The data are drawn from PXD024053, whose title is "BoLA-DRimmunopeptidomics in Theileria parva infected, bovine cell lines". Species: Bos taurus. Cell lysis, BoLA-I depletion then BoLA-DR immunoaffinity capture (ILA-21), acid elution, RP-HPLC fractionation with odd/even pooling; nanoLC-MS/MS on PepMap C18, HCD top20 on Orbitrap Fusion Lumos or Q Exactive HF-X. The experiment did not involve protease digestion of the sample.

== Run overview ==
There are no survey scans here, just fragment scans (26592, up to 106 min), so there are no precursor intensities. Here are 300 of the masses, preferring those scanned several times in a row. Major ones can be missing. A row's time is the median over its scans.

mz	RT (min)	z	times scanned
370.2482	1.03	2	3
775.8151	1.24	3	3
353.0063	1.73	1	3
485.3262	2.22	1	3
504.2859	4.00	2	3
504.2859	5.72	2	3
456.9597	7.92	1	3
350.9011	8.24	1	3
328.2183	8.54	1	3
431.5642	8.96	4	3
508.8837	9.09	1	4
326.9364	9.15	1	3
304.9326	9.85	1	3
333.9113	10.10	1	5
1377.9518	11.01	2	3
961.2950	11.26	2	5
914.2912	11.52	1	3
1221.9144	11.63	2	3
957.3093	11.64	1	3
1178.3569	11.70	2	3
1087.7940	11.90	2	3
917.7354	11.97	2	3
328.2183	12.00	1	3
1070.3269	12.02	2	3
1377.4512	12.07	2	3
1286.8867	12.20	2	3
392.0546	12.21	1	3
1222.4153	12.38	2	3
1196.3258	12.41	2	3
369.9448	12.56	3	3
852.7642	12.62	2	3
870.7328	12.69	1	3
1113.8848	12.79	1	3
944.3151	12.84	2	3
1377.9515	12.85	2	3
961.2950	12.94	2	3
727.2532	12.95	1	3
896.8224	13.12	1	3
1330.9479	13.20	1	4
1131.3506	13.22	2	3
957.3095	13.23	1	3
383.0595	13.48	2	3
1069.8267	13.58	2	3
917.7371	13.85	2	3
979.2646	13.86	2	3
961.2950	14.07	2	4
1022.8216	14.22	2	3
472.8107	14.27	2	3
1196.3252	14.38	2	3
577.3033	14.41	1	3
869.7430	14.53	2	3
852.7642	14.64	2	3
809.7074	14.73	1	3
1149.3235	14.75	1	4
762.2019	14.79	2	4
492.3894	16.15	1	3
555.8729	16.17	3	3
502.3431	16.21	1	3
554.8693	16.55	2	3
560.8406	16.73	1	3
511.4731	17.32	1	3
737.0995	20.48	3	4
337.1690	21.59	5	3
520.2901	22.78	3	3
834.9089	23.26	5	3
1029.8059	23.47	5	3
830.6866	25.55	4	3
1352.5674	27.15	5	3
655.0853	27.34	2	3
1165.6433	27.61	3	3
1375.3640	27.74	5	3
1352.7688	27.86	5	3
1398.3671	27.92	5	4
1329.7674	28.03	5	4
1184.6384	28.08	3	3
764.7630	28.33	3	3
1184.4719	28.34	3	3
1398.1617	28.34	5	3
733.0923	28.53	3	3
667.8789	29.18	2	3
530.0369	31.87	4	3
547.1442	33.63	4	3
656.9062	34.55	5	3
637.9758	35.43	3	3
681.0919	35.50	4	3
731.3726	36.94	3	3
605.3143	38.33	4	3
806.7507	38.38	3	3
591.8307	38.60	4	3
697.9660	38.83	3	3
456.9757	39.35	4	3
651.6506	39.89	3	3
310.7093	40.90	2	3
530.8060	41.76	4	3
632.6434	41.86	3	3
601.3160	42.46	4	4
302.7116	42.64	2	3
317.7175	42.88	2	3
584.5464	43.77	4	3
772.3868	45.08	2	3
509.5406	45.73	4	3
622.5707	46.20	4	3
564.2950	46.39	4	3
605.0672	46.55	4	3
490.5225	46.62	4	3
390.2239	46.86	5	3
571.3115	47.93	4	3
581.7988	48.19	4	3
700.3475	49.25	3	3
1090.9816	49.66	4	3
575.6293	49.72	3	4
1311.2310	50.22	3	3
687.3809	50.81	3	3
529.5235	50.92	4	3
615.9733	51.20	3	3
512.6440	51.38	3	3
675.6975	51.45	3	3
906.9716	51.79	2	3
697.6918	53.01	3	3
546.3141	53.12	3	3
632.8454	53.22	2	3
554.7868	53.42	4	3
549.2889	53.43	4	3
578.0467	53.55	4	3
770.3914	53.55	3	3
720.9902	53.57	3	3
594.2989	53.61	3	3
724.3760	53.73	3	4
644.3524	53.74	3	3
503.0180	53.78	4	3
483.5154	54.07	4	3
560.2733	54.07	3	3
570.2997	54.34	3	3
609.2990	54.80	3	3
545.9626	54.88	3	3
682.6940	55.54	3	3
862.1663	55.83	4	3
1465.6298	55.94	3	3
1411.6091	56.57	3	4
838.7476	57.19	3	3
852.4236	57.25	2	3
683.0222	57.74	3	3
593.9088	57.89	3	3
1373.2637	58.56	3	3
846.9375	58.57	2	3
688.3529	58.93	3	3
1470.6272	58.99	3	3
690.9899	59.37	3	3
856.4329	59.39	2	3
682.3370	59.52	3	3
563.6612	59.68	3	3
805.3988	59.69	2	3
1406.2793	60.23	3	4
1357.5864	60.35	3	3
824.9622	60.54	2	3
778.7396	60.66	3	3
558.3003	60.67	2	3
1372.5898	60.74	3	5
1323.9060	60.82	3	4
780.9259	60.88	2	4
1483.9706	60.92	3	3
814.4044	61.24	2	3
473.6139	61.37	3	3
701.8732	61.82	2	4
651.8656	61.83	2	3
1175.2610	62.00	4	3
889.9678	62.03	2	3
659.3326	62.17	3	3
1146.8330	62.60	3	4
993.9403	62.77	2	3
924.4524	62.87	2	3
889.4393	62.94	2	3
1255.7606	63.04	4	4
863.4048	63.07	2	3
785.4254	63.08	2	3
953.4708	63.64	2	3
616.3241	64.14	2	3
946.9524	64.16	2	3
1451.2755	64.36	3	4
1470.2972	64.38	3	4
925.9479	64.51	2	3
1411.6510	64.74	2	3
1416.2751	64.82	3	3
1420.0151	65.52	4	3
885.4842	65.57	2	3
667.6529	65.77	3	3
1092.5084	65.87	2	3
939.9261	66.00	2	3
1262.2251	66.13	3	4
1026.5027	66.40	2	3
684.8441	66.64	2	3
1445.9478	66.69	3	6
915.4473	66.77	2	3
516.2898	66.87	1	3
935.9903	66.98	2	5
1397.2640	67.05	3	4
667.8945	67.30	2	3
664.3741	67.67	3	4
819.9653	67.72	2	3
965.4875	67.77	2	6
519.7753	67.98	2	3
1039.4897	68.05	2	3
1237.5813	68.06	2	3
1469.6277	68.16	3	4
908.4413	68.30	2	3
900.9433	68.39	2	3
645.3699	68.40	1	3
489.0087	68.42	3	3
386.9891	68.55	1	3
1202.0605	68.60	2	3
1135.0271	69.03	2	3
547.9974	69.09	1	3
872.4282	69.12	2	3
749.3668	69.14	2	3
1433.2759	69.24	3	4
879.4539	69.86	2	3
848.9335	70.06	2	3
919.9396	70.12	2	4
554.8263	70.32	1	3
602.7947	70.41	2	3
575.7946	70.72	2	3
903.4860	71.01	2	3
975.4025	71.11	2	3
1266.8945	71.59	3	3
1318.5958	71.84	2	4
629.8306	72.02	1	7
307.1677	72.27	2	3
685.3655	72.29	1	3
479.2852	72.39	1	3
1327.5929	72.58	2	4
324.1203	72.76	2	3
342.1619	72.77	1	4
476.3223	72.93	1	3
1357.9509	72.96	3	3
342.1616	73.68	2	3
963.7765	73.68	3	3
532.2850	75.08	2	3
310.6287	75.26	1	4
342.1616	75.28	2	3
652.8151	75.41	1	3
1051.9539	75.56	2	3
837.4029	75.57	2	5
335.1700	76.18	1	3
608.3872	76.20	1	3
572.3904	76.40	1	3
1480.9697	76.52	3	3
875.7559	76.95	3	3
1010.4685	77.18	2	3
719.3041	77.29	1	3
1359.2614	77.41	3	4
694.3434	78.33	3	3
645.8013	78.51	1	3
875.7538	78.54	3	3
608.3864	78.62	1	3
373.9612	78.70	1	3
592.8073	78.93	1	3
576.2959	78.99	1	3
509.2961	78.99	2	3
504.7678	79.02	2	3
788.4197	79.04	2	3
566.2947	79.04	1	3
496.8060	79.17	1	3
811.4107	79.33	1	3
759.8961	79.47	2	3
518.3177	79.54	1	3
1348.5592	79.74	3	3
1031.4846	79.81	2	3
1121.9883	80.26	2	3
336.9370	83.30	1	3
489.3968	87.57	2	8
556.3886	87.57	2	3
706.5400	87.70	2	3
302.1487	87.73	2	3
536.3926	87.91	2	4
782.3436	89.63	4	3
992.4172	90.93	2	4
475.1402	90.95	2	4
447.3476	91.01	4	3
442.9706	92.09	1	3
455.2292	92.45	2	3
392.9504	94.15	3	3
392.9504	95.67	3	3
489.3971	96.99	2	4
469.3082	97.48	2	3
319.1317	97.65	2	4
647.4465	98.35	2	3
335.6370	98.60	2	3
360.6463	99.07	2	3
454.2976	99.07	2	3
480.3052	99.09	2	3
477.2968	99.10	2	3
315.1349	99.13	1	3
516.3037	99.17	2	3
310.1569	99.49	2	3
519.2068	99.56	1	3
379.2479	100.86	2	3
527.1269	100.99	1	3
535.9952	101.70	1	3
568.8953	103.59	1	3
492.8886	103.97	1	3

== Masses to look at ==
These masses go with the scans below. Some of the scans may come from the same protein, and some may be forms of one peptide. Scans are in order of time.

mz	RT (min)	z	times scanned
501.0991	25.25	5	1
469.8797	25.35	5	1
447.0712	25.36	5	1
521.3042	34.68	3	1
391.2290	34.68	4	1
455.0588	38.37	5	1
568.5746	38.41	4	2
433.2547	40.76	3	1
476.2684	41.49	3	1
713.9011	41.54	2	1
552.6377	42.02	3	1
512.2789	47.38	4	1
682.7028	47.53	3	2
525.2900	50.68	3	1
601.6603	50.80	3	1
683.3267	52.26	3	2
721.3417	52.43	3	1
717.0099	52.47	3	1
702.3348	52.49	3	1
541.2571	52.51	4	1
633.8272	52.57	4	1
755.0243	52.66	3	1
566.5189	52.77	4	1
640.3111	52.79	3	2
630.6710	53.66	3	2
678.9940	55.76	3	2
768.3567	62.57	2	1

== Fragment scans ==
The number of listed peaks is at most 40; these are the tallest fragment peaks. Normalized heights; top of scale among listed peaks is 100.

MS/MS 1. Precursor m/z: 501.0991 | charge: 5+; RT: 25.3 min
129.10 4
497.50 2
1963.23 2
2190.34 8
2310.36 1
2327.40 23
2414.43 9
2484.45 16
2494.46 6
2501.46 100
Suggested sequence: SSHKTFRIKRFLAKKQKQNR
Estimated probability: 0.60
Next best: something unlisted, 0.40
Source protein: Large ribosomal subunit protein eL39 (RPL39, Q3T051), if the peptide is right
Marked peaks:
m/z 497.50: precursor-H2O^5+
m/z 2190.34: y17
m/z 2310.36: b19-NH3
m/z 2327.40: b19
m/z 2414.43: y19
m/z 2501.46: precursor

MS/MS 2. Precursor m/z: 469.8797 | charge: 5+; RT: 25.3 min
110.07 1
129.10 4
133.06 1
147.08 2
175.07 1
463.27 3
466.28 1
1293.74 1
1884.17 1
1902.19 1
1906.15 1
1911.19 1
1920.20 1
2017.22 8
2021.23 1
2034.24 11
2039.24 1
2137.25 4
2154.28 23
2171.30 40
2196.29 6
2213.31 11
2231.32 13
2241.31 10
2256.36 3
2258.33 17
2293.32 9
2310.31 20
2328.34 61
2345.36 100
Suggested sequence: SSHKTFRIKRFLAKKQKQN
Estimated probability: 0.90
Source protein: Large ribosomal subunit protein eL39 (RPL39, Q3T051)
Marked peaks:
m/z 110.07: immonium H
m/z 133.06: y1
m/z 147.08: a2
m/z 175.07: b2
m/z 466.28: precursor-H2O^5+
m/z 1906.15: y15
m/z 2017.22: y16-NH3
m/z 2034.24: y16
m/z 2154.28: y17-NH3
m/z 2171.30: y17
m/z 2196.29: b18-NH3
m/z 2213.31: b18
m/z 2241.31: y18-NH3
m/z 2258.33: y18
m/z 2345.36: precursor

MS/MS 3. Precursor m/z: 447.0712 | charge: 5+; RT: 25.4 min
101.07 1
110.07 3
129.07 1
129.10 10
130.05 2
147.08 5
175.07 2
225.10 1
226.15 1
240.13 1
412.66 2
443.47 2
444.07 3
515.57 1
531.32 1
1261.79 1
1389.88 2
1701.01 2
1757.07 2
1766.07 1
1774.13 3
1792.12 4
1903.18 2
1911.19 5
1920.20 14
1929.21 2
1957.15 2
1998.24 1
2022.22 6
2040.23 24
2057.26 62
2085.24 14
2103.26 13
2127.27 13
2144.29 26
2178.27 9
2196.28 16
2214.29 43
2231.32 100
Relative to scan 2, this peptide measures about 114.04 Da lighter. Recurring here: scan 2's b2. Shifted by that mass: that scan's y15 to 1792.12 (y14 here), y16 to 1920.20 (y15 here), y17 to 2057.26 (y16 here), y18 to 2144.29 (y17 here).
Suggested sequence: SSHKTFRIKRFLAKKQKQ
Estimated probability: 0.90
Source protein: Large ribosomal subunit protein eL39 (RPL39, Q3T051)
Marked peaks:
m/z 101.07: immonium Q
m/z 110.07: immonium H
m/z 129.07: y1-H2O
m/z 130.05: y1-NH3
m/z 147.08: y1
m/z 175.07: b2
m/z 225.10: internal SH
m/z 443.47: precursor-H2O^5+
m/z 531.32: y4
m/z 1701.01: b14
m/z 1792.12: y14
m/z 1903.18: y15-NH3
m/z 1920.20: y15
m/z 1957.15: b16
m/z 2040.23: y16-NH3
m/z 2057.26: y16
m/z 2085.24: b17
m/z 2127.27: y17-NH3
m/z 2144.29: y17
m/z 2231.32: precursor

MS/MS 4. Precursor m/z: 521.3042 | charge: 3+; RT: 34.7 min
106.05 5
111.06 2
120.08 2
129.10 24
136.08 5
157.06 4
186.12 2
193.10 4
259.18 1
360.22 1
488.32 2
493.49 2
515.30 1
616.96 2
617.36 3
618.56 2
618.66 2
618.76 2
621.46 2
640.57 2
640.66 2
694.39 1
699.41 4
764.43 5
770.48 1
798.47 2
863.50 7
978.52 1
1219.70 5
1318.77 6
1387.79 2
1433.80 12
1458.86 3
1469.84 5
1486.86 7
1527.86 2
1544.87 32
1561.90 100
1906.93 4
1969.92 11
Suggested sequence: KDVKIDVFEKGKVG
Estimated probability: 0.99
Source protein: Prenylcysteine oxidase 1 (PCYOX1, F1N2K1)
Marked peaks:
m/z 120.08: immonium F
m/z 360.22: y4
m/z 488.32: y5
m/z 515.30: precursor-H2O^3+
m/z 617.36: y6
m/z 694.39: b12^2+
m/z 699.41: b6
m/z 764.43: y7
m/z 770.48: a7
m/z 798.47: b7
m/z 863.50: y8
m/z 978.52: y9
m/z 1219.70: y11
m/z 1318.77: y12
m/z 1387.79: b12
m/z 1433.80: y13
m/z 1458.86: a13
m/z 1469.84: b13-NH3
m/z 1486.86: b13
m/z 1561.90: precursor

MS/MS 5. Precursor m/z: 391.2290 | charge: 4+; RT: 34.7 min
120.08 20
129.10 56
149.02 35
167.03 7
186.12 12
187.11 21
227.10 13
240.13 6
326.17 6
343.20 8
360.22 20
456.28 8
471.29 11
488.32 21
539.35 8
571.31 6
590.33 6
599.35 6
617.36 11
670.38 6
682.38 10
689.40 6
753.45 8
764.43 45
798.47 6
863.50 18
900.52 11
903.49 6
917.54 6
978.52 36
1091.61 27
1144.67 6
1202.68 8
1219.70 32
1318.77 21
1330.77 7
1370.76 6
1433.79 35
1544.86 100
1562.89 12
The same neutral mass as scan 4, at another charge and at about the same time. Recurring here: scan 4's y5, y6, y7, y8, y9, y11, y12 and y13.
Suggested sequence: KDVKIDVFEKGKVG
Estimated probability: 0.99
Source protein: Prenylcysteine oxidase 1 (PCYOX1, F1N2K1)
Marked peaks:
m/z 120.08: immonium F
m/z 186.12: internal KG
m/z 227.10: b2-NH3
m/z 326.17: b3-NH3
m/z 343.20: b3
m/z 360.22: y4
m/z 456.28: internal DVKI
m/z 471.29: b4
m/z 488.32: y5
m/z 599.35: y6-H2O
m/z 617.36: y6
m/z 682.38: b6-NH3
m/z 764.43: y7
m/z 798.47: b7
m/z 863.50: y8
m/z 978.52: y9
m/z 1091.61: y10
m/z 1202.68: b10
m/z 1219.70: y11
m/z 1318.77: y12
m/z 1370.76: b12-NH3
m/z 1433.79: y13

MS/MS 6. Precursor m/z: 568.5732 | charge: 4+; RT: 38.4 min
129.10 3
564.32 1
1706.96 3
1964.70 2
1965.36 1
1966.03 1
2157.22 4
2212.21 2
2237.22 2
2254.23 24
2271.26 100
Suggested sequence: RPIPQWIRMKTGNKIRYN
Estimated probability: 0.60
Next best: something unlisted, 0.40
Source protein: Large ribosomal subunit protein eL39 (RPL39, Q3T051), if the peptide is right
Marked peaks:
m/z 564.32: precursor-NH3^4+
m/z 1706.96: b14
m/z 2271.26: precursor

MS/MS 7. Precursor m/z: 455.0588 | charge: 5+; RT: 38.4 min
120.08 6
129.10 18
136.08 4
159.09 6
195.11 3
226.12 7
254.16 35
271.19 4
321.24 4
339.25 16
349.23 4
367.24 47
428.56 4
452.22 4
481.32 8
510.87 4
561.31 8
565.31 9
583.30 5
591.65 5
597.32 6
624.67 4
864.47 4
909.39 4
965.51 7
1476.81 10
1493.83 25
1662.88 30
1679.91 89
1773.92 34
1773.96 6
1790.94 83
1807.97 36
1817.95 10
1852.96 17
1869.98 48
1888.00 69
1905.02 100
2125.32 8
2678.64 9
Suggested sequence: RPIPQWIRMKTGNKIRYN
Estimated probability: 0.99
Source protein: Large ribosomal subunit protein eL39 (RPL39, Q3T051)
Marked peaks:
m/z 136.08: immonium Y
m/z 159.09: immonium W
m/z 226.12: internal PQ
m/z 254.16: b2
m/z 339.25: a3
m/z 349.23: b3-H2O
m/z 367.24: b3
m/z 452.22: y3
m/z 565.31: y4
m/z 864.47: y7
m/z 965.51: y8
m/z 1476.81: y12-NH3
m/z 1493.83: y12
m/z 1662.88: y13-NH3
m/z 1679.91: y13
m/z 1790.94: y14-NH3
m/z 1807.97: y14
m/z 1888.00: y15-NH3
m/z 1905.02: y15

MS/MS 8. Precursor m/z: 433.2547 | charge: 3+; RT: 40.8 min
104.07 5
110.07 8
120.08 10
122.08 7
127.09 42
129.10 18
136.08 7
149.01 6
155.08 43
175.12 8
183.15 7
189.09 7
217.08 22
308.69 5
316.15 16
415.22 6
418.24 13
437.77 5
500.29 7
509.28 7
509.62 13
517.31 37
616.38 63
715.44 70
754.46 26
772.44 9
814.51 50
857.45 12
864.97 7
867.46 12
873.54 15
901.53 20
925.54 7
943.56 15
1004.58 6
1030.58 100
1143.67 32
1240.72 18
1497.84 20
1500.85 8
Suggested sequence: GPISEVVVVKDR
Estimated probability: 0.99
Source protein: RNA binding motif protein 3 (RBM3, F6RBQ9)
Marked peaks:
m/z 127.09: a2
m/z 155.08: b2
m/z 175.12: y1
m/z 189.09: internal SE-CO
m/z 217.08: internal SE
m/z 308.69: y5^2+
m/z 316.15: internal SEV
m/z 415.22: internal SEVV
m/z 418.24: y3
m/z 500.29: y4-NH3
m/z 517.31: y4
m/z 616.38: y5
m/z 715.44: y6
m/z 814.51: y7
m/z 925.54: y8-H2O
m/z 943.56: y8
m/z 1030.58: y9
m/z 1143.67: y10
m/z 1240.72: y11

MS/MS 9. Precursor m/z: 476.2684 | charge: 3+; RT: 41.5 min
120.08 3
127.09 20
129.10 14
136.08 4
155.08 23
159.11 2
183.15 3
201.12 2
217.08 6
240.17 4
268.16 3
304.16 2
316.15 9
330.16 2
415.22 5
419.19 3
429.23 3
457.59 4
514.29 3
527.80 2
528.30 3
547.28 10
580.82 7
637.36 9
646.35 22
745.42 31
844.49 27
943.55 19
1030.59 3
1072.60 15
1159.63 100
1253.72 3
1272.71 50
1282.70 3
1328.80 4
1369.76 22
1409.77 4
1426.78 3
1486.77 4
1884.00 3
Relative to scan 8, the neutral mass is about 129.04 Da heavier. Shared peaks include scan 8's b2. Shifted by that mass: scan 8's y1 to 304.16 (y2 here), y3 to 547.28 (y4 here), y4 to 646.35 (y5 here), y5 to 745.42 (y6 here), y6 to 844.49 (y7 here).
Suggested sequence: GPISEVVVVKDRE
Estimated probability: 0.99
Source protein: RNA binding motif protein 3 (RBM3, F6RBQ9)
Marked peaks:
m/z 127.09: a2
m/z 155.08: b2
m/z 201.12: internal IS
m/z 217.08: internal SE
m/z 240.17: a3
m/z 268.16: b3
m/z 304.16: y2
m/z 316.15: internal SEV
m/z 330.16: internal ISE
m/z 415.22: internal SEVV
m/z 419.19: y3
m/z 429.23: internal ISEV
m/z 527.80: y9-H2O^2+
m/z 547.28: y4
m/z 646.35: y5
m/z 745.42: y6
m/z 844.49: y7
m/z 943.55: y8
m/z 1072.60: y9
m/z 1159.63: y10
m/z 1272.71: y11
m/z 1369.76: y12
m/z 1426.78: precursor

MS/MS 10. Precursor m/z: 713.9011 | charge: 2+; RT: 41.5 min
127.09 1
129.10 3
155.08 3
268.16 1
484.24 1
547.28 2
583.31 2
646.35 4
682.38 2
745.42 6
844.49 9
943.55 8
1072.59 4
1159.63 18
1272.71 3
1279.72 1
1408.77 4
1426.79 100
The same neutral mass as scan 9, at another charge and at about the same time. Shared peaks include scan 9's y4, y5, y6, y7, y8, y9, y10 and y11.
Suggested sequence: GPISEVVVVKDRE
Estimated probability: 0.99
Source protein: RNA binding motif protein 3 (RBM3, F6RBQ9)
Marked peaks:
m/z 127.09: a2
m/z 155.08: b2
m/z 268.16: b3
m/z 484.24: b5
m/z 547.28: y4
m/z 583.31: b6
m/z 646.35: y5
m/z 682.38: b7
m/z 745.42: y6
m/z 844.49: y7
m/z 943.55: y8
m/z 1072.59: y9
m/z 1159.63: y10
m/z 1272.71: y11
m/z 1279.72: b12
m/z 1426.79: precursor

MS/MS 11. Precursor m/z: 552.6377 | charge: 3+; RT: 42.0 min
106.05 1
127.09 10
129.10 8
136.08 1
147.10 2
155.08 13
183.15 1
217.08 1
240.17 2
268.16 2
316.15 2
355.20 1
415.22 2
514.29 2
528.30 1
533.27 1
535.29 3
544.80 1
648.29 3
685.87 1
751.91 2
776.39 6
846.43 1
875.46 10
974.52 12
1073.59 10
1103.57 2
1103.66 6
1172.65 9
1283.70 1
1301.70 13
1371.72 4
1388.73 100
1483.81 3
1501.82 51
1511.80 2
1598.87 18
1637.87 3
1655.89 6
Compared with scan 10, the neutral mass is about 229.10 Da heavier. Recurring here: scan 10's b2 and b3. Shifted by that mass: scan 10's y4 to 776.39 (y6 here), y5 to 875.46 (y7 here), y6 to 974.52 (y8 here), y7 to 1073.59 (y9 here), y8 to 1172.65 (y10 here).
Suggested sequence: GPISEVVVVKDRETQ
Estimated probability: 0.99
Source protein: RNA binding motif protein 3 (RBM3, F6RBQ9)
Marked peaks:
m/z 127.09: a2
m/z 155.08: b2
m/z 217.08: internal SE
m/z 240.17: a3
m/z 268.16: b3
m/z 316.15: internal SEV
m/z 355.20: b4
m/z 415.22: internal SEVV
m/z 528.30: y9-H2O^2+
m/z 533.27: y4
m/z 648.29: y5
m/z 685.87: y12-H2O^2+
m/z 776.39: y6
m/z 875.46: y7
m/z 974.52: y8
m/z 1073.59: y9
m/z 1172.65: y10
m/z 1283.70: y11-H2O
m/z 1301.70: y11
m/z 1388.73: y12
m/z 1483.81: y13-H2O
m/z 1501.82: y13
m/z 1598.87: y14
m/z 1655.89: precursor

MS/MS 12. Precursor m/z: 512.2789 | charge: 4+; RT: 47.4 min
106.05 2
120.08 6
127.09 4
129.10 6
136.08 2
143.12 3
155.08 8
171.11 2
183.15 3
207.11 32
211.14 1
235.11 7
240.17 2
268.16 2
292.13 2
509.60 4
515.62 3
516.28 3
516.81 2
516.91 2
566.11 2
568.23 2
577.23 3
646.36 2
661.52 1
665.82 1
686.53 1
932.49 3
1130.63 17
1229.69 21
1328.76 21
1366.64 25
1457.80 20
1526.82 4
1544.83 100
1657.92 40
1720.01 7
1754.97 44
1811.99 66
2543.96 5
Suggested sequence: SFGPISEVVVVKDRETQR
Estimated probability: 0.99
Source protein: RNA binding motif protein 3 (RBM3, F6RBQ9)
Marked peaks:
m/z 120.08: immonium F
m/z 127.09: internal GP-CO
m/z 155.08: internal GP
m/z 183.15: internal PI-CO
m/z 207.11: a2
m/z 211.14: internal PI
m/z 235.11: b2
m/z 268.16: internal GPI
m/z 292.13: b3
m/z 515.62: y13^3+
m/z 516.28: y8^2+
m/z 932.49: y7
m/z 1130.63: y9
m/z 1229.69: y10
m/z 1328.76: y11
m/z 1457.80: y12
m/z 1526.82: y13-H2O
m/z 1544.83: y13
m/z 1657.92: y14
m/z 1754.97: y15
m/z 1811.99: y16

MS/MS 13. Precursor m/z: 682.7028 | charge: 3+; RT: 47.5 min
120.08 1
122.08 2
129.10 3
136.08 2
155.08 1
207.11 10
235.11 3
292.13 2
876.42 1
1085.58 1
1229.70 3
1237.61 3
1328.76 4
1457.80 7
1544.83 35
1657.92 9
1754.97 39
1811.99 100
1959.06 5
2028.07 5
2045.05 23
Same neutral mass as scan 12, at another charge and at about the same time. The peaks in common include scan 12's b3, y10, y11, y12, y13, y14, y15 and y16.
Suggested sequence: SFGPISEVVVVKDRETQR
Estimated probability: 0.90
Source protein: RNA binding motif protein 3 (RBM3, F6RBQ9)
Marked peaks:
m/z 120.08: immonium F
m/z 155.08: internal GP
m/z 207.11: a2
m/z 235.11: b2
m/z 292.13: b3
m/z 1229.70: y10
m/z 1328.76: y11
m/z 1457.80: y12
m/z 1544.83: y13
m/z 1657.92: y14
m/z 1754.97: y15
m/z 1811.99: y16
m/z 1959.06: y17

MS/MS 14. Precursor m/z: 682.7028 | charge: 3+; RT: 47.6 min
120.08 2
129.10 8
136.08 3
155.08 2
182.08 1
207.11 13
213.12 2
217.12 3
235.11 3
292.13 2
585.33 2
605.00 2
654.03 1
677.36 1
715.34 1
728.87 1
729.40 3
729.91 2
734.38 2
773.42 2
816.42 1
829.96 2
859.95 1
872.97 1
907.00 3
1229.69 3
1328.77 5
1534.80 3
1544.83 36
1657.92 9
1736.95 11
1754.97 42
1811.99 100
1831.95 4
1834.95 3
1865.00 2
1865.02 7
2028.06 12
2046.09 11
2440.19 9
Same precursor as scan 13 and at about the same time. Shared peaks include scan 13's b2, b3, y10, y11, y13, y14, y15 and y16.
Suggested sequence: SFGPISEVVVVKDRETQR
Estimated probability: 0.90
Source protein: RNA binding motif protein 3 (RBM3, F6RBQ9)
Marked peaks:
m/z 120.08: immonium F
m/z 155.08: internal GP
m/z 207.11: a2
m/z 235.11: b2
m/z 292.13: b3
m/z 729.40: y12^2+
m/z 1229.69: y10
m/z 1328.77: y11
m/z 1544.83: y13
m/z 1657.92: y14
m/z 1736.95: y15-H2O
m/z 1754.97: y15
m/z 1811.99: y16
m/z 2046.09: precursor

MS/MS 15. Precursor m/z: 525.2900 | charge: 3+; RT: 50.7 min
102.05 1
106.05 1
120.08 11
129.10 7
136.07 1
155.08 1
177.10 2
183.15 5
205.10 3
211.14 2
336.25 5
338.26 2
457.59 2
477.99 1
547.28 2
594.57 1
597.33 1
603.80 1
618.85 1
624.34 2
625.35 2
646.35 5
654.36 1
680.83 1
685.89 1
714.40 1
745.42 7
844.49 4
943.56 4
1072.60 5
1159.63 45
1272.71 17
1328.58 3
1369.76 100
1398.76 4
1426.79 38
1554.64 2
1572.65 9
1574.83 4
Compared with scan 10, the neutral mass is about 147.06 Da heavier. The peaks in common include scan 10's y4, y5, y6, y7, y8, y9, y10 and y11.
Suggested sequence: FGPISEVVVVKDRE
Estimated probability: 0.99
Source protein: RNA binding motif protein 3 (RBM3, F6RBQ9)
Marked peaks:
m/z 102.05: immonium E
m/z 120.08: immonium F
m/z 155.08: internal GP
m/z 177.10: a2
m/z 183.15: internal PI-CO
m/z 205.10: b2
m/z 211.14: internal PI
m/z 547.28: y4
m/z 625.35: internal PISEVV
m/z 646.35: y5
m/z 745.42: y6
m/z 844.49: y7
m/z 943.56: y8
m/z 1072.60: y9
m/z 1159.63: y10
m/z 1272.71: y11
m/z 1369.76: y12

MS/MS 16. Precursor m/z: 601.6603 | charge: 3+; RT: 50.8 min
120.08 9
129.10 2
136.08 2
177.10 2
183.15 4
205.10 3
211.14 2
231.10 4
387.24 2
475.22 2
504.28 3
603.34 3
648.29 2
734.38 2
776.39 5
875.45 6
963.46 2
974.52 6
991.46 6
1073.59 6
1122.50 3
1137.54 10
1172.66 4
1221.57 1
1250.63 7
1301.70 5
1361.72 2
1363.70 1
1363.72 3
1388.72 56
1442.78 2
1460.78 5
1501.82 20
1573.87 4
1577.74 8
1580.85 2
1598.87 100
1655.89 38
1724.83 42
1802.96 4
Relative to scan 11, this peptide measures about 147.07 Da heavier. The peaks in common include scan 11's y7, y8, y9, y10, y11, y12, y13 and y14.
Suggested sequence: FGPISEVVVVKDRETQ
Estimated probability: 0.99
Source protein: RNA binding motif protein 3 (RBM3, F6RBQ9)
Marked peaks:
m/z 120.08: immonium F
m/z 177.10: a2
m/z 183.15: internal PI-CO
m/z 205.10: b2
m/z 211.14: internal PI
m/z 231.10: y2-NH3
m/z 648.29: y5
m/z 776.39: y6
m/z 875.45: y7
m/z 974.52: y8
m/z 1073.59: y9
m/z 1172.66: y10
m/z 1301.70: y11
m/z 1388.72: y12
m/z 1501.82: y13
m/z 1580.85: y14-H2O
m/z 1598.87: y14
m/z 1655.89: y15
m/z 1802.96: precursor

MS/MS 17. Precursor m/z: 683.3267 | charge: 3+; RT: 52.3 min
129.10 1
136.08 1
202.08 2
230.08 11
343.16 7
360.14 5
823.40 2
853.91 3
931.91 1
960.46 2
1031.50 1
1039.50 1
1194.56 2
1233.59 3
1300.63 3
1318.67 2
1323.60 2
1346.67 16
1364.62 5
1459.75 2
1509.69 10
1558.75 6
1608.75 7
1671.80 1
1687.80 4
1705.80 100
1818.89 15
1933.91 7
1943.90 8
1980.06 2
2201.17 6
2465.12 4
Suggested sequence: NDLPVWEYAHRHGIPDE
Estimated probability: 0.99
Source protein: Cathepsin Z (CTSZ, P05689)
Marked peaks:
m/z 136.08: immonium Y
m/z 202.08: a2
m/z 230.08: b2
m/z 343.16: b3
m/z 360.14: y3
m/z 823.40: y7
m/z 960.46: y8
m/z 1031.50: y9
m/z 1194.56: y10
m/z 1323.60: y11
m/z 1509.69: y12
m/z 1608.75: y13
m/z 1671.80: b14-NH3
m/z 1687.80: y14-H2O
m/z 1705.80: y14
m/z 1818.89: y15
m/z 1933.91: y16

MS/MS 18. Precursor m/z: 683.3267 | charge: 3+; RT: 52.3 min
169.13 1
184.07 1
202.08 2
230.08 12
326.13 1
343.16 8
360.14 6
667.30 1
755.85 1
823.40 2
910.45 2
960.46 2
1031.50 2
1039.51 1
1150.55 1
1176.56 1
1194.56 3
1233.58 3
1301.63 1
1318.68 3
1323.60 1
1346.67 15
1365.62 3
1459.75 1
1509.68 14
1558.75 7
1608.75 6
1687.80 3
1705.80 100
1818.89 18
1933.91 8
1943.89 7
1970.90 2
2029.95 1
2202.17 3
The same precursor as scan 17 and at about the same time. Shared peaks include scan 17's y9, y10, y11, y12, y13, y14, y15 and y16.
Suggested sequence: NDLPVWEYAHRHGIPDE
Estimated probability: 0.99
Source protein: Cathepsin Z (CTSZ, P05689)
Marked peaks:
m/z 202.08: a2
m/z 230.08: b2
m/z 326.13: b3-NH3
m/z 343.16: b3
m/z 360.14: y3
m/z 667.30: y6
m/z 823.40: y7
m/z 960.46: y8
m/z 1031.50: y9
m/z 1194.56: y10
m/z 1323.60: y11
m/z 1509.68: y12
m/z 1608.75: y13
m/z 1687.80: y14-H2O
m/z 1705.80: y14
m/z 1818.89: y15
m/z 1933.91: y16

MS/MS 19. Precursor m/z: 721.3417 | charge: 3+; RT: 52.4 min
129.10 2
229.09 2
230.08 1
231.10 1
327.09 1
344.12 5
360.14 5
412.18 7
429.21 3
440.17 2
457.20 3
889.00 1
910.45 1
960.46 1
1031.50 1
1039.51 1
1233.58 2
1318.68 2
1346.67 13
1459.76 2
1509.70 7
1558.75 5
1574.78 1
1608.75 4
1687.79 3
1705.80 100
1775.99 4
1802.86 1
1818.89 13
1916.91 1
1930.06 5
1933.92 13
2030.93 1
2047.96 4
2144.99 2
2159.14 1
Compared with scan 17, this peptide measures about 114.04 Da heavier. Recurring here: that scan's y3, y8, y9, y13, y14, y15 and y16. Shifted by that mass: that scan's b2 to 344.12 (b4 here), b3 to 457.20 (b5 here).
Suggested sequence: GGNDLPVWEYAHRHGIPDE
Estimated probability: 0.99
Source protein: Cathepsin Z (CTSZ, P05689)
Marked peaks:
m/z 229.09: b3
m/z 230.08: internal ND
m/z 327.09: b4-NH3
m/z 344.12: b4
m/z 360.14: y3
m/z 429.21: a5
m/z 440.17: b5-NH3
m/z 457.20: b5
m/z 960.46: y8
m/z 1031.50: y9
m/z 1608.75: y13
m/z 1687.79: y14-H2O
m/z 1705.80: y14
m/z 1802.86: b16
m/z 1818.89: y15
m/z 1933.92: y16
m/z 2030.93: y17-NH3
m/z 2047.96: y17

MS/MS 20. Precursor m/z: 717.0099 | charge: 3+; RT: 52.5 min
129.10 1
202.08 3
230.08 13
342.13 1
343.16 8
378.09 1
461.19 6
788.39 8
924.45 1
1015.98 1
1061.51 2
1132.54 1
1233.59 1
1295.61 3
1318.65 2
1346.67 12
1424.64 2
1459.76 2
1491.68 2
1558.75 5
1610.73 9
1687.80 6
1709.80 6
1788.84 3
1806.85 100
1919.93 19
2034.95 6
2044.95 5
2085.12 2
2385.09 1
Against scan 17, this peptide measures about 101.05 Da heavier. Shared peaks include that scan's b2 and b3. Moved by the same mass: that scan's y3 to 461.19 (y4 here), y7 to 924.45 (y8 here), y8 to 1061.51 (y9 here), y9 to 1132.54 (y10 here), y10 to 1295.61 (y11 here).
Suggested sequence: NDLPVWEYAHRHGIPDET
Estimated probability: 0.99
Source protein: Cathepsin Z (CTSZ, P05689)
Marked peaks:
m/z 202.08: a2
m/z 230.08: b2
m/z 342.13: internal PDE
m/z 343.16: b3
m/z 461.19: y4
m/z 924.45: y8
m/z 1061.51: y9
m/z 1132.54: y10
m/z 1295.61: y11
m/z 1424.64: y12
m/z 1610.73: y13
m/z 1709.80: y14
m/z 1788.84: y15-H2O
m/z 1806.85: y15
m/z 1919.93: y16
m/z 2034.95: y17

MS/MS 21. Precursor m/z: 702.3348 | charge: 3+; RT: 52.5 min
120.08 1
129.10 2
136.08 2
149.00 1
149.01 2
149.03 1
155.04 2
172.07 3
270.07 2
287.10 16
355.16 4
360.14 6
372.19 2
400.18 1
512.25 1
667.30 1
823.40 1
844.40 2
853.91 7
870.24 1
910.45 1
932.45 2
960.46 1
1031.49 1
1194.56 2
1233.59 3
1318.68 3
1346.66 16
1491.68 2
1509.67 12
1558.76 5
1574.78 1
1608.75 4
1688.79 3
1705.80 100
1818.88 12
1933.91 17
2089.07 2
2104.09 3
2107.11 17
Compared with scan 19, this peptide measures about 57.02 Da lighter. Shared peaks include that scan's y3, y8, y9, y13, y14, y15 and y16. Moved by the same mass: scan 19's b3 to 172.07 (b2 here), b4 to 287.10 (b3 here), b5 to 400.18 (b4 here).
Suggested sequence: GNDLPVWEYAHRHGIPDE
Estimated probability: 0.99
Source protein: Cathepsin Z (CTSZ, P05689)
Marked peaks:
m/z 136.08: immonium Y
m/z 155.04: b2-NH3
m/z 172.07: b2
m/z 270.07: b3-NH3
m/z 287.10: b3
m/z 360.14: y3
m/z 372.19: a4
m/z 400.18: b4
m/z 512.25: internal PVWE
m/z 667.30: y6
m/z 823.40: y7
m/z 844.40: y14-H2O^2+
m/z 960.46: y8
m/z 1031.49: y9
m/z 1194.56: y10
m/z 1491.68: y12-H2O
m/z 1608.75: y13
m/z 1705.80: y14
m/z 1818.88: y15
m/z 1933.91: y16

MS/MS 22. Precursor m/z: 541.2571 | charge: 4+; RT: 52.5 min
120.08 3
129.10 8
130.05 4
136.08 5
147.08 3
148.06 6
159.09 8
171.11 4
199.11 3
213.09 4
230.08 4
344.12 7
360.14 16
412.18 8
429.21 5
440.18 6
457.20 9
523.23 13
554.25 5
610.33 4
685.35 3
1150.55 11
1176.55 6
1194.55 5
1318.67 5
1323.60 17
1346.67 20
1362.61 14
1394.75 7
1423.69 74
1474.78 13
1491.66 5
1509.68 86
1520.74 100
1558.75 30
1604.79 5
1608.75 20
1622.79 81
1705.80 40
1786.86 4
The same neutral mass as scan 19, in a different charge state and at about the same time. The peaks in common include that scan's b4, b5, y3, y13 and y14.
Suggested sequence: GGNDLPVWEYAHRHGIPDE
Estimated probability: 0.90
Source protein: Cathepsin Z (CTSZ, P05689)
Marked peaks:
m/z 130.05: y1-H2O
m/z 136.08: immonium Y
m/z 148.06: y1
m/z 159.09: immonium W
m/z 344.12: b4
m/z 360.14: y3
m/z 429.21: a5
m/z 440.18: b5-NH3
m/z 457.20: b5
m/z 554.25: b6
m/z 1176.55: y10-H2O
m/z 1323.60: y11
m/z 1491.66: y12-H2O
m/z 1509.68: y12
m/z 1608.75: y13
m/z 1705.80: y14

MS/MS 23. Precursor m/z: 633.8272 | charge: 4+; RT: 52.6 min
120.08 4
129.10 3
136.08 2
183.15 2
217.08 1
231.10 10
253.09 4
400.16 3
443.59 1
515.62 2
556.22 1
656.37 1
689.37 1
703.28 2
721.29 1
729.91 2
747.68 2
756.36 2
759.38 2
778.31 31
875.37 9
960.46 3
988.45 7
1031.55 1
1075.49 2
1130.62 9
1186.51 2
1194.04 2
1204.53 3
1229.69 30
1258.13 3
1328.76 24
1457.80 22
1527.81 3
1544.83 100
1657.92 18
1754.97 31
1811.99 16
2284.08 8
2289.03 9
Relative to scan 13, this peptide measures about 486.19 Da heavier. Shared peaks include scan 13's y10, y11, y12, y13, y14, y15 and y16. Moved by the same mass: that scan's b2 to 721.29 (b6 here), b3 to 778.31 (b7 here).
Suggested sequence: DHFSSFGPISEVVVVKDRETQR
Estimated probability: 0.99
Source protein: RNA binding motif protein 3 (RBM3, F6RBQ9)
Marked peaks:
m/z 120.08: immonium F
m/z 217.08: internal SE
m/z 231.10: internal ET
m/z 253.09: b2
m/z 400.16: b3
m/z 443.59: y11^3+
m/z 515.62: y13^3+
m/z 556.22: b5-H2O
m/z 656.37: y11-NH3^2+
m/z 689.37: y5
m/z 703.28: b6-H2O
m/z 721.29: b6
m/z 778.31: b7
m/z 875.37: b8
m/z 960.46: a9
m/z 988.45: b9
m/z 1031.55: y8
m/z 1075.49: b10
m/z 1130.62: y9
m/z 1186.51: b11-H2O
m/z 1204.53: b11
m/z 1229.69: y10
m/z 1328.76: y11
m/z 1457.80: y12
m/z 1527.81: y13-NH3
m/z 1544.83: y13
m/z 1657.92: y14
m/z 1754.97: y15
m/z 1811.99: y16

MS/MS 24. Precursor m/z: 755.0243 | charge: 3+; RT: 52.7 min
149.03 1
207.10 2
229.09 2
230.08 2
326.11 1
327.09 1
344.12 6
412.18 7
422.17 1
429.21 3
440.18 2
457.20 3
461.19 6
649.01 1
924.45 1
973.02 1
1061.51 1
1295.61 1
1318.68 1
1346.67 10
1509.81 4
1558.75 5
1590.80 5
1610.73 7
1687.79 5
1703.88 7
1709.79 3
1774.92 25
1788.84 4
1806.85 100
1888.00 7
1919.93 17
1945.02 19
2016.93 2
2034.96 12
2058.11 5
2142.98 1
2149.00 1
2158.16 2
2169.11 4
Relative to scan 19, the neutral mass is about 101.05 Da heavier. The peaks in common include scan 19's b3, b4 and b5. Shifted by that mass: scan 19's y3 to 461.19 (y4 here), y8 to 1061.51 (y9 here), y13 to 1709.79 (y14 here), y14 to 1806.85 (y15 here), y15 to 1919.93 (y16 here).
Suggested sequence: GGNDLPVWEYAHRHGIPDET
Estimated probability: 0.99
Source protein: Cathepsin Z (CTSZ, P05689)
Marked peaks:
m/z 229.09: b3
m/z 230.08: internal ND
m/z 326.11: b4-H2O
m/z 327.09: b4-NH3
m/z 344.12: b4
m/z 429.21: a5
m/z 440.18: b5-NH3
m/z 457.20: b5
m/z 461.19: y4
m/z 924.45: y8
m/z 1061.51: y9
m/z 1295.61: y11
m/z 1610.73: y13
m/z 1709.79: y14
m/z 1788.84: y15-H2O
m/z 1806.85: y15
m/z 1919.93: y16
m/z 2016.93: y17-H2O
m/z 2034.96: y17
m/z 2149.00: y18
Probably mixed in: IHSKPPREQLGTMDIAIGLTS (3+), giving y2 207.10, b14 1590.80, b15 1703.88, b16 1774.92, b17 1888.00, b18 1945.02, b19 2058.11

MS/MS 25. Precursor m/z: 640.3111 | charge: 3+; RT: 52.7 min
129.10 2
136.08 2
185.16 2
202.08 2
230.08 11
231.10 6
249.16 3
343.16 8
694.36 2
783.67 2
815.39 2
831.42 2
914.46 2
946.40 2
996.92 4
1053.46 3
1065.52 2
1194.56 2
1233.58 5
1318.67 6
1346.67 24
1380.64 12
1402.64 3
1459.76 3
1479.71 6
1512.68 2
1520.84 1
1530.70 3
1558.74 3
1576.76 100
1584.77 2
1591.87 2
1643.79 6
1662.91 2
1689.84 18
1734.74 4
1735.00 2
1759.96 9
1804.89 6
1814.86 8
Relative to scan 17, this peptide measures about 129.05 Da lighter. Recurring here: that scan's b2 and b3. Moved by the same mass: that scan's y3 to 231.10 (y2 here), y7 to 694.36 (y6 here), y8 to 831.42 (y7 here), y10 to 1065.52 (y9 here), y11 to 1194.56 (y10 here).
Suggested sequence: NDLPVWEYAHRHGIPD
Estimated probability: 0.99
Source protein: Cathepsin Z (CTSZ, P05689)
Marked peaks:
m/z 136.08: immonium Y
m/z 202.08: a2
m/z 230.08: b2
m/z 231.10: y2
m/z 343.16: b3
m/z 694.36: y6
m/z 831.42: y7
m/z 1065.52: y9
m/z 1194.56: y10
m/z 1380.64: y11
m/z 1479.71: y12
m/z 1576.76: y13
m/z 1689.84: y14
m/z 1804.89: y15
Probably mixed in: YIIQEEMVVTEHVSDK (3+), giving y7 815.39, y8 914.46, y13 1530.70, y14 1643.79

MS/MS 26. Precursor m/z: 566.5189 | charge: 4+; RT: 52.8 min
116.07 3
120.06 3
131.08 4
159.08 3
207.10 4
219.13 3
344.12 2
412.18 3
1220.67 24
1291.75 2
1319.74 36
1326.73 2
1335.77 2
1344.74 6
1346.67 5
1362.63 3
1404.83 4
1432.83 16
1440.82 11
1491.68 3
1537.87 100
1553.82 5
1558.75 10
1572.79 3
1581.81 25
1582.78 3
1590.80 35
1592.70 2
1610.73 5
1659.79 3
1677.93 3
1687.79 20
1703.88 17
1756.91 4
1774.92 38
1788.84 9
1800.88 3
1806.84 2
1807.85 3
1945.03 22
Same neutral mass as scan 24, at another charge and at about the same time. The peaks in common include that scan's b4, y13 and y15.
Suggested sequence: GGNDLPVWEYAHRHGIPDET
Estimated probability: 0.60
Next best: something unlisted, 0.40
Source protein: Cathepsin Z (CTSZ, P05689), if the peptide is right
Marked peaks:
m/z 120.06: y1
m/z 344.12: b4
m/z 1592.70: y13-H2O
m/z 1610.73: y13
m/z 1788.84: y15-H2O
m/z 1806.84: y15
m/z 1807.85: y15 iso1
Probably mixed in: IHSKPPREQLGTMDIAIGLTS (4+), giving y2 207.10, b12 1344.74, b14 1590.80, b15 1703.88, b16 1774.92, b18 1945.03

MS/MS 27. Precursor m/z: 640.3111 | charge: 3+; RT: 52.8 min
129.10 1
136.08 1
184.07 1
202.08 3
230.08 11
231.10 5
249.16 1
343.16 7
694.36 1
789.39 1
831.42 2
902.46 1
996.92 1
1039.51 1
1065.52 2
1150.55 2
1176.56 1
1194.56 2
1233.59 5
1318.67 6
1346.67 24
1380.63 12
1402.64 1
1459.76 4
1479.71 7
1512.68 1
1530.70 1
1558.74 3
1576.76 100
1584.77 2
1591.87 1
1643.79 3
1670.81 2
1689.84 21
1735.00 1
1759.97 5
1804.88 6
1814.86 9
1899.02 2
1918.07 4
Same precursor as scan 25 and at about the same time. Shared peaks include that scan's y7, y9, y10, y11, y12, y13, y14 and y15.
Suggested sequence: NDLPVWEYAHRHGIPD
Estimated probability: 0.99
Source protein: Cathepsin Z (CTSZ, P05689)
Marked peaks:
m/z 136.08: immonium Y
m/z 202.08: a2
m/z 230.08: b2
m/z 231.10: y2
m/z 343.16: b3
m/z 694.36: y6
m/z 831.42: y7
m/z 902.46: y8
m/z 1065.52: y9
m/z 1194.56: y10
m/z 1380.63: y11
m/z 1479.71: y12
m/z 1576.76: y13
m/z 1670.81: b14-H2O
m/z 1689.84: y14
m/z 1804.88: y15

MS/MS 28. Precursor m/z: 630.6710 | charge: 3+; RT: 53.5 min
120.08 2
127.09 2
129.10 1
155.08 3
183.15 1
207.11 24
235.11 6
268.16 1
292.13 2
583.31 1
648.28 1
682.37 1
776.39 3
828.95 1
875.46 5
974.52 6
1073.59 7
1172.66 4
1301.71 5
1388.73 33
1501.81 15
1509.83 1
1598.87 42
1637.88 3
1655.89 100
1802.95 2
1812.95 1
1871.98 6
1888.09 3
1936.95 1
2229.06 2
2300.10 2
Compared with scan 16, the neutral mass is about 87.03 Da heavier. The peaks in common include scan 16's y8, y9, y10, y11, y12, y13, y14 and y15. Shifted by that mass: scan 16's b2 to 292.13 (b3 here).
Suggested sequence: SFGPISEVVVVKDRETQ
Estimated probability: 0.99
Source protein: RNA binding motif protein 3 (RBM3, F6RBQ9)
Marked peaks:
m/z 120.08: immonium F
m/z 127.09: internal GP-CO
m/z 155.08: internal GP
m/z 207.11: a2
m/z 235.11: b2
m/z 268.16: internal GPI
m/z 292.13: b3
m/z 776.39: y6
m/z 875.46: y7
m/z 974.52: y8
m/z 1073.59: y9
m/z 1172.66: y10
m/z 1301.71: y11
m/z 1388.73: y12
m/z 1501.81: y13
m/z 1598.87: y14
m/z 1637.88: y15-H2O
m/z 1655.89: y15
m/z 1802.95: y16

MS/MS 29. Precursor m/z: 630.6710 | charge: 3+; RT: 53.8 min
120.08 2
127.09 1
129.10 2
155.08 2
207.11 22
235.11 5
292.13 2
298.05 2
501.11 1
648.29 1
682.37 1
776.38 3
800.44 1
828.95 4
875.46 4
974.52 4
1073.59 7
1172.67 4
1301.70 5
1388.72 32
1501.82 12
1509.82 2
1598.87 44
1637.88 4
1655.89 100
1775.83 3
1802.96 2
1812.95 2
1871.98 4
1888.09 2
Same precursor as scan 28 and at about the same time. Shared peaks include that scan's y9, y10, y11, y12, y13, y14, y15 and y16.
Suggested sequence: SFGPISEVVVVKDRETQ
Estimated probability: 0.99
Source protein: RNA binding motif protein 3 (RBM3, F6RBQ9)
Marked peaks:
m/z 120.08: immonium F
m/z 127.09: internal GP-CO
m/z 155.08: internal GP
m/z 207.11: a2
m/z 235.11: b2
m/z 292.13: b3
m/z 648.29: y5
m/z 776.38: y6
m/z 875.46: y7
m/z 974.52: y8
m/z 1073.59: y9
m/z 1172.67: y10
m/z 1301.70: y11
m/z 1388.72: y12
m/z 1501.82: y13
m/z 1598.87: y14
m/z 1637.88: y15-H2O
m/z 1655.89: y15
m/z 1802.96: y16

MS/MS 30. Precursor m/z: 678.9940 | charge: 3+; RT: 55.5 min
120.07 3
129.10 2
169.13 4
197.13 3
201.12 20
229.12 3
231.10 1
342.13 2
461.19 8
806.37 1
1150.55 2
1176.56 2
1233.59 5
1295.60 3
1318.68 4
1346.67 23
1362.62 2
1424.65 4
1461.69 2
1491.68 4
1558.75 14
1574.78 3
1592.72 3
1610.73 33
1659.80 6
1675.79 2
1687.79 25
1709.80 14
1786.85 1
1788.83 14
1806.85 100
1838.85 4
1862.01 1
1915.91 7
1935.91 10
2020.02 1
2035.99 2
Relative to scan 20, this peptide measures about 114.05 Da lighter. The peaks in common include that scan's y4, y11, y12, y13, y14 and y15. Moved by the same mass: that scan's b3 to 229.12 (b2 here).
Suggested sequence: DLPVWEYAHRHGIPDET
Estimated probability: 0.99
Source protein: Cathepsin Z (CTSZ, P05689)
Marked peaks:
m/z 120.07: y1
m/z 169.13: internal PV-CO
m/z 197.13: internal PV
m/z 201.12: a2
m/z 229.12: b2
m/z 231.10: y2-H2O
m/z 342.13: internal PDE
m/z 461.19: y4
m/z 1295.60: y11
m/z 1424.65: y12
m/z 1461.69: b12
m/z 1574.78: b13
m/z 1592.72: y13-H2O
m/z 1610.73: y13
m/z 1709.80: y14
m/z 1786.85: b15
m/z 1788.83: y15-H2O
m/z 1806.85: y15
m/z 1915.91: b16

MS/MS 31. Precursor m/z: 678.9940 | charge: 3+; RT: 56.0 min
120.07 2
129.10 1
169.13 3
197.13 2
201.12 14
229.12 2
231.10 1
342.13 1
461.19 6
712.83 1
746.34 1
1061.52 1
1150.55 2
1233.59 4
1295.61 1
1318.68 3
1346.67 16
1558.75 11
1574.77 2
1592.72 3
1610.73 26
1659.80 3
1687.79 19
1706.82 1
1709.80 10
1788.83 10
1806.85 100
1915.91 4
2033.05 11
Same precursor as scan 30. Recurring here: scan 30's b13, b16, y1, y4, y11, y13, y14 and y15.
Suggested sequence: DLPVWEYAHRHGIPDET
Estimated probability: 0.99
Source protein: Cathepsin Z (CTSZ, P05689)
Marked peaks:
m/z 120.07: y1
m/z 169.13: internal PV-CO
m/z 197.13: internal PV
m/z 201.12: a2
m/z 229.12: b2
m/z 231.10: y2-H2O
m/z 342.13: internal PDE
m/z 461.19: y4
m/z 712.83: y12^2+
m/z 746.34: internal PVWEYA
m/z 1061.52: y9
m/z 1295.61: y11
m/z 1574.77: b13
m/z 1592.72: y13-H2O
m/z 1610.73: y13
m/z 1709.80: y14
m/z 1788.83: y15-H2O
m/z 1806.85: y15
m/z 1915.91: b16

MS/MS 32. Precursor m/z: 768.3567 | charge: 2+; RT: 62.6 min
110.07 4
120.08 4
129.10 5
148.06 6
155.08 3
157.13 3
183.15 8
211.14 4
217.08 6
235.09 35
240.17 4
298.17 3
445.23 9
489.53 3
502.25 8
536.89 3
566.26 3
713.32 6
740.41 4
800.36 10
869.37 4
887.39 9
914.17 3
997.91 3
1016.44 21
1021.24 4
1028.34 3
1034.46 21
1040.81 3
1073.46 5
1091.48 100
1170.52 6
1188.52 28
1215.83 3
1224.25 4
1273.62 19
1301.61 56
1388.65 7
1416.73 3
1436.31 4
Suggested sequence: ALEDHFSSFGPISE
Estimated probability: 0.99
Source protein: RNA binding motif protein 3 (RBM3, F6RBQ9)
Marked peaks:
m/z 110.07: immonium H
m/z 120.08: immonium F
m/z 148.06: y1
m/z 155.08: internal GP
m/z 157.13: a2
m/z 183.15: internal PI-CO
m/z 211.14: internal PI
m/z 217.08: y2-H2O
m/z 235.09: y2
m/z 298.17: internal PIS
m/z 445.23: y4
m/z 502.25: y5
m/z 566.26: b5
m/z 713.32: b6
m/z 800.36: b7
m/z 869.37: b8-H2O
m/z 887.39: b8
m/z 1016.44: b9-H2O
m/z 1034.46: b9
m/z 1073.46: b10-H2O
m/z 1091.48: b10
m/z 1170.52: b11-H2O
m/z 1188.52: b11
m/z 1273.62: a12
m/z 1301.61: b12
m/z 1388.65: b13

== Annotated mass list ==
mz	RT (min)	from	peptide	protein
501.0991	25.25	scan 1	SSHKTFRIKRFLAKKQKQNR (uncertain)	RPL39, if the peptide is right
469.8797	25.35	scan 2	SSHKTFRIKRFLAKKQKQN	RPL39
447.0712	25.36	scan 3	SSHKTFRIKRFLAKKQKQ	RPL39
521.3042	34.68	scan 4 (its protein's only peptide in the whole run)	KDVKIDVFEKGKVG	PCYOX1 (rests on one peptide)
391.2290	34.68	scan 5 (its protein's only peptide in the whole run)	KDVKIDVFEKGKVG	PCYOX1 (rests on one peptide)
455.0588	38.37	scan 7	RPIPQWIRMKTGNKIRYN	RPL39
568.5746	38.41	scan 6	RPIPQWIRMKTGNKIRYN (uncertain)	RPL39, if the peptide is right
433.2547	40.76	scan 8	GPISEVVVVKDR	RBM3
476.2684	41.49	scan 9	GPISEVVVVKDRE	RBM3
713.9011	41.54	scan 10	GPISEVVVVKDRE	RBM3
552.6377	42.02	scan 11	GPISEVVVVKDRETQ	RBM3
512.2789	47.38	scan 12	SFGPISEVVVVKDRETQR	RBM3
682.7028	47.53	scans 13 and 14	SFGPISEVVVVKDRETQR	RBM3
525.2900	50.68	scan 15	FGPISEVVVVKDRE	RBM3
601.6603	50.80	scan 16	FGPISEVVVVKDRETQ	RBM3
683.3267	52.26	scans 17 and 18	NDLPVWEYAHRHGIPDE	CTSZ
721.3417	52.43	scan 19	GGNDLPVWEYAHRHGIPDE	CTSZ
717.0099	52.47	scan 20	NDLPVWEYAHRHGIPDET	CTSZ
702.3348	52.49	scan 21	GNDLPVWEYAHRHGIPDE	CTSZ
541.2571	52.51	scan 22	GGNDLPVWEYAHRHGIPDE	CTSZ
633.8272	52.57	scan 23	DHFSSFGPISEVVVVKDRETQR	RBM3
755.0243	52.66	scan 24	GGNDLPVWEYAHRHGIPDET	CTSZ
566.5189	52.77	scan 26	GGNDLPVWEYAHRHGIPDET (uncertain)	CTSZ, if the peptide is right
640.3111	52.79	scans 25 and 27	NDLPVWEYAHRHGIPD	CTSZ
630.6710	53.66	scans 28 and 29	SFGPISEVVVVKDRETQ	RBM3
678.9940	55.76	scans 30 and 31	DLPVWEYAHRHGIPDET	CTSZ
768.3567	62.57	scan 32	ALEDHFSSFGPISE	RBM3

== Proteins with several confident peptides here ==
- Scans 2, 3 and 7: 3 peptides of Large ribosomal subunit protein eL39 (RPL39, Q3T051). These scans cover residues 2-38 of its 51 residues. Scans 1 and 6 may belong here too.
- Scans 8, 9, 10, 11, 12, 13, 14, 15, 16, 23, 28, 29 and 32: 9 peptides of RNA binding motif protein 3 (RBM3, F6RBQ9). These scans cover residues 21-45 of its 159 residues.
- Scans 17, 18, 19, 20, 21, 22, 24, 25, 27, 30 and 31: 7 peptides of Cathepsin Z (CTSZ, P05689). These scans cover residues 135-154 of its 304 residues. Scan 26 may belong here too.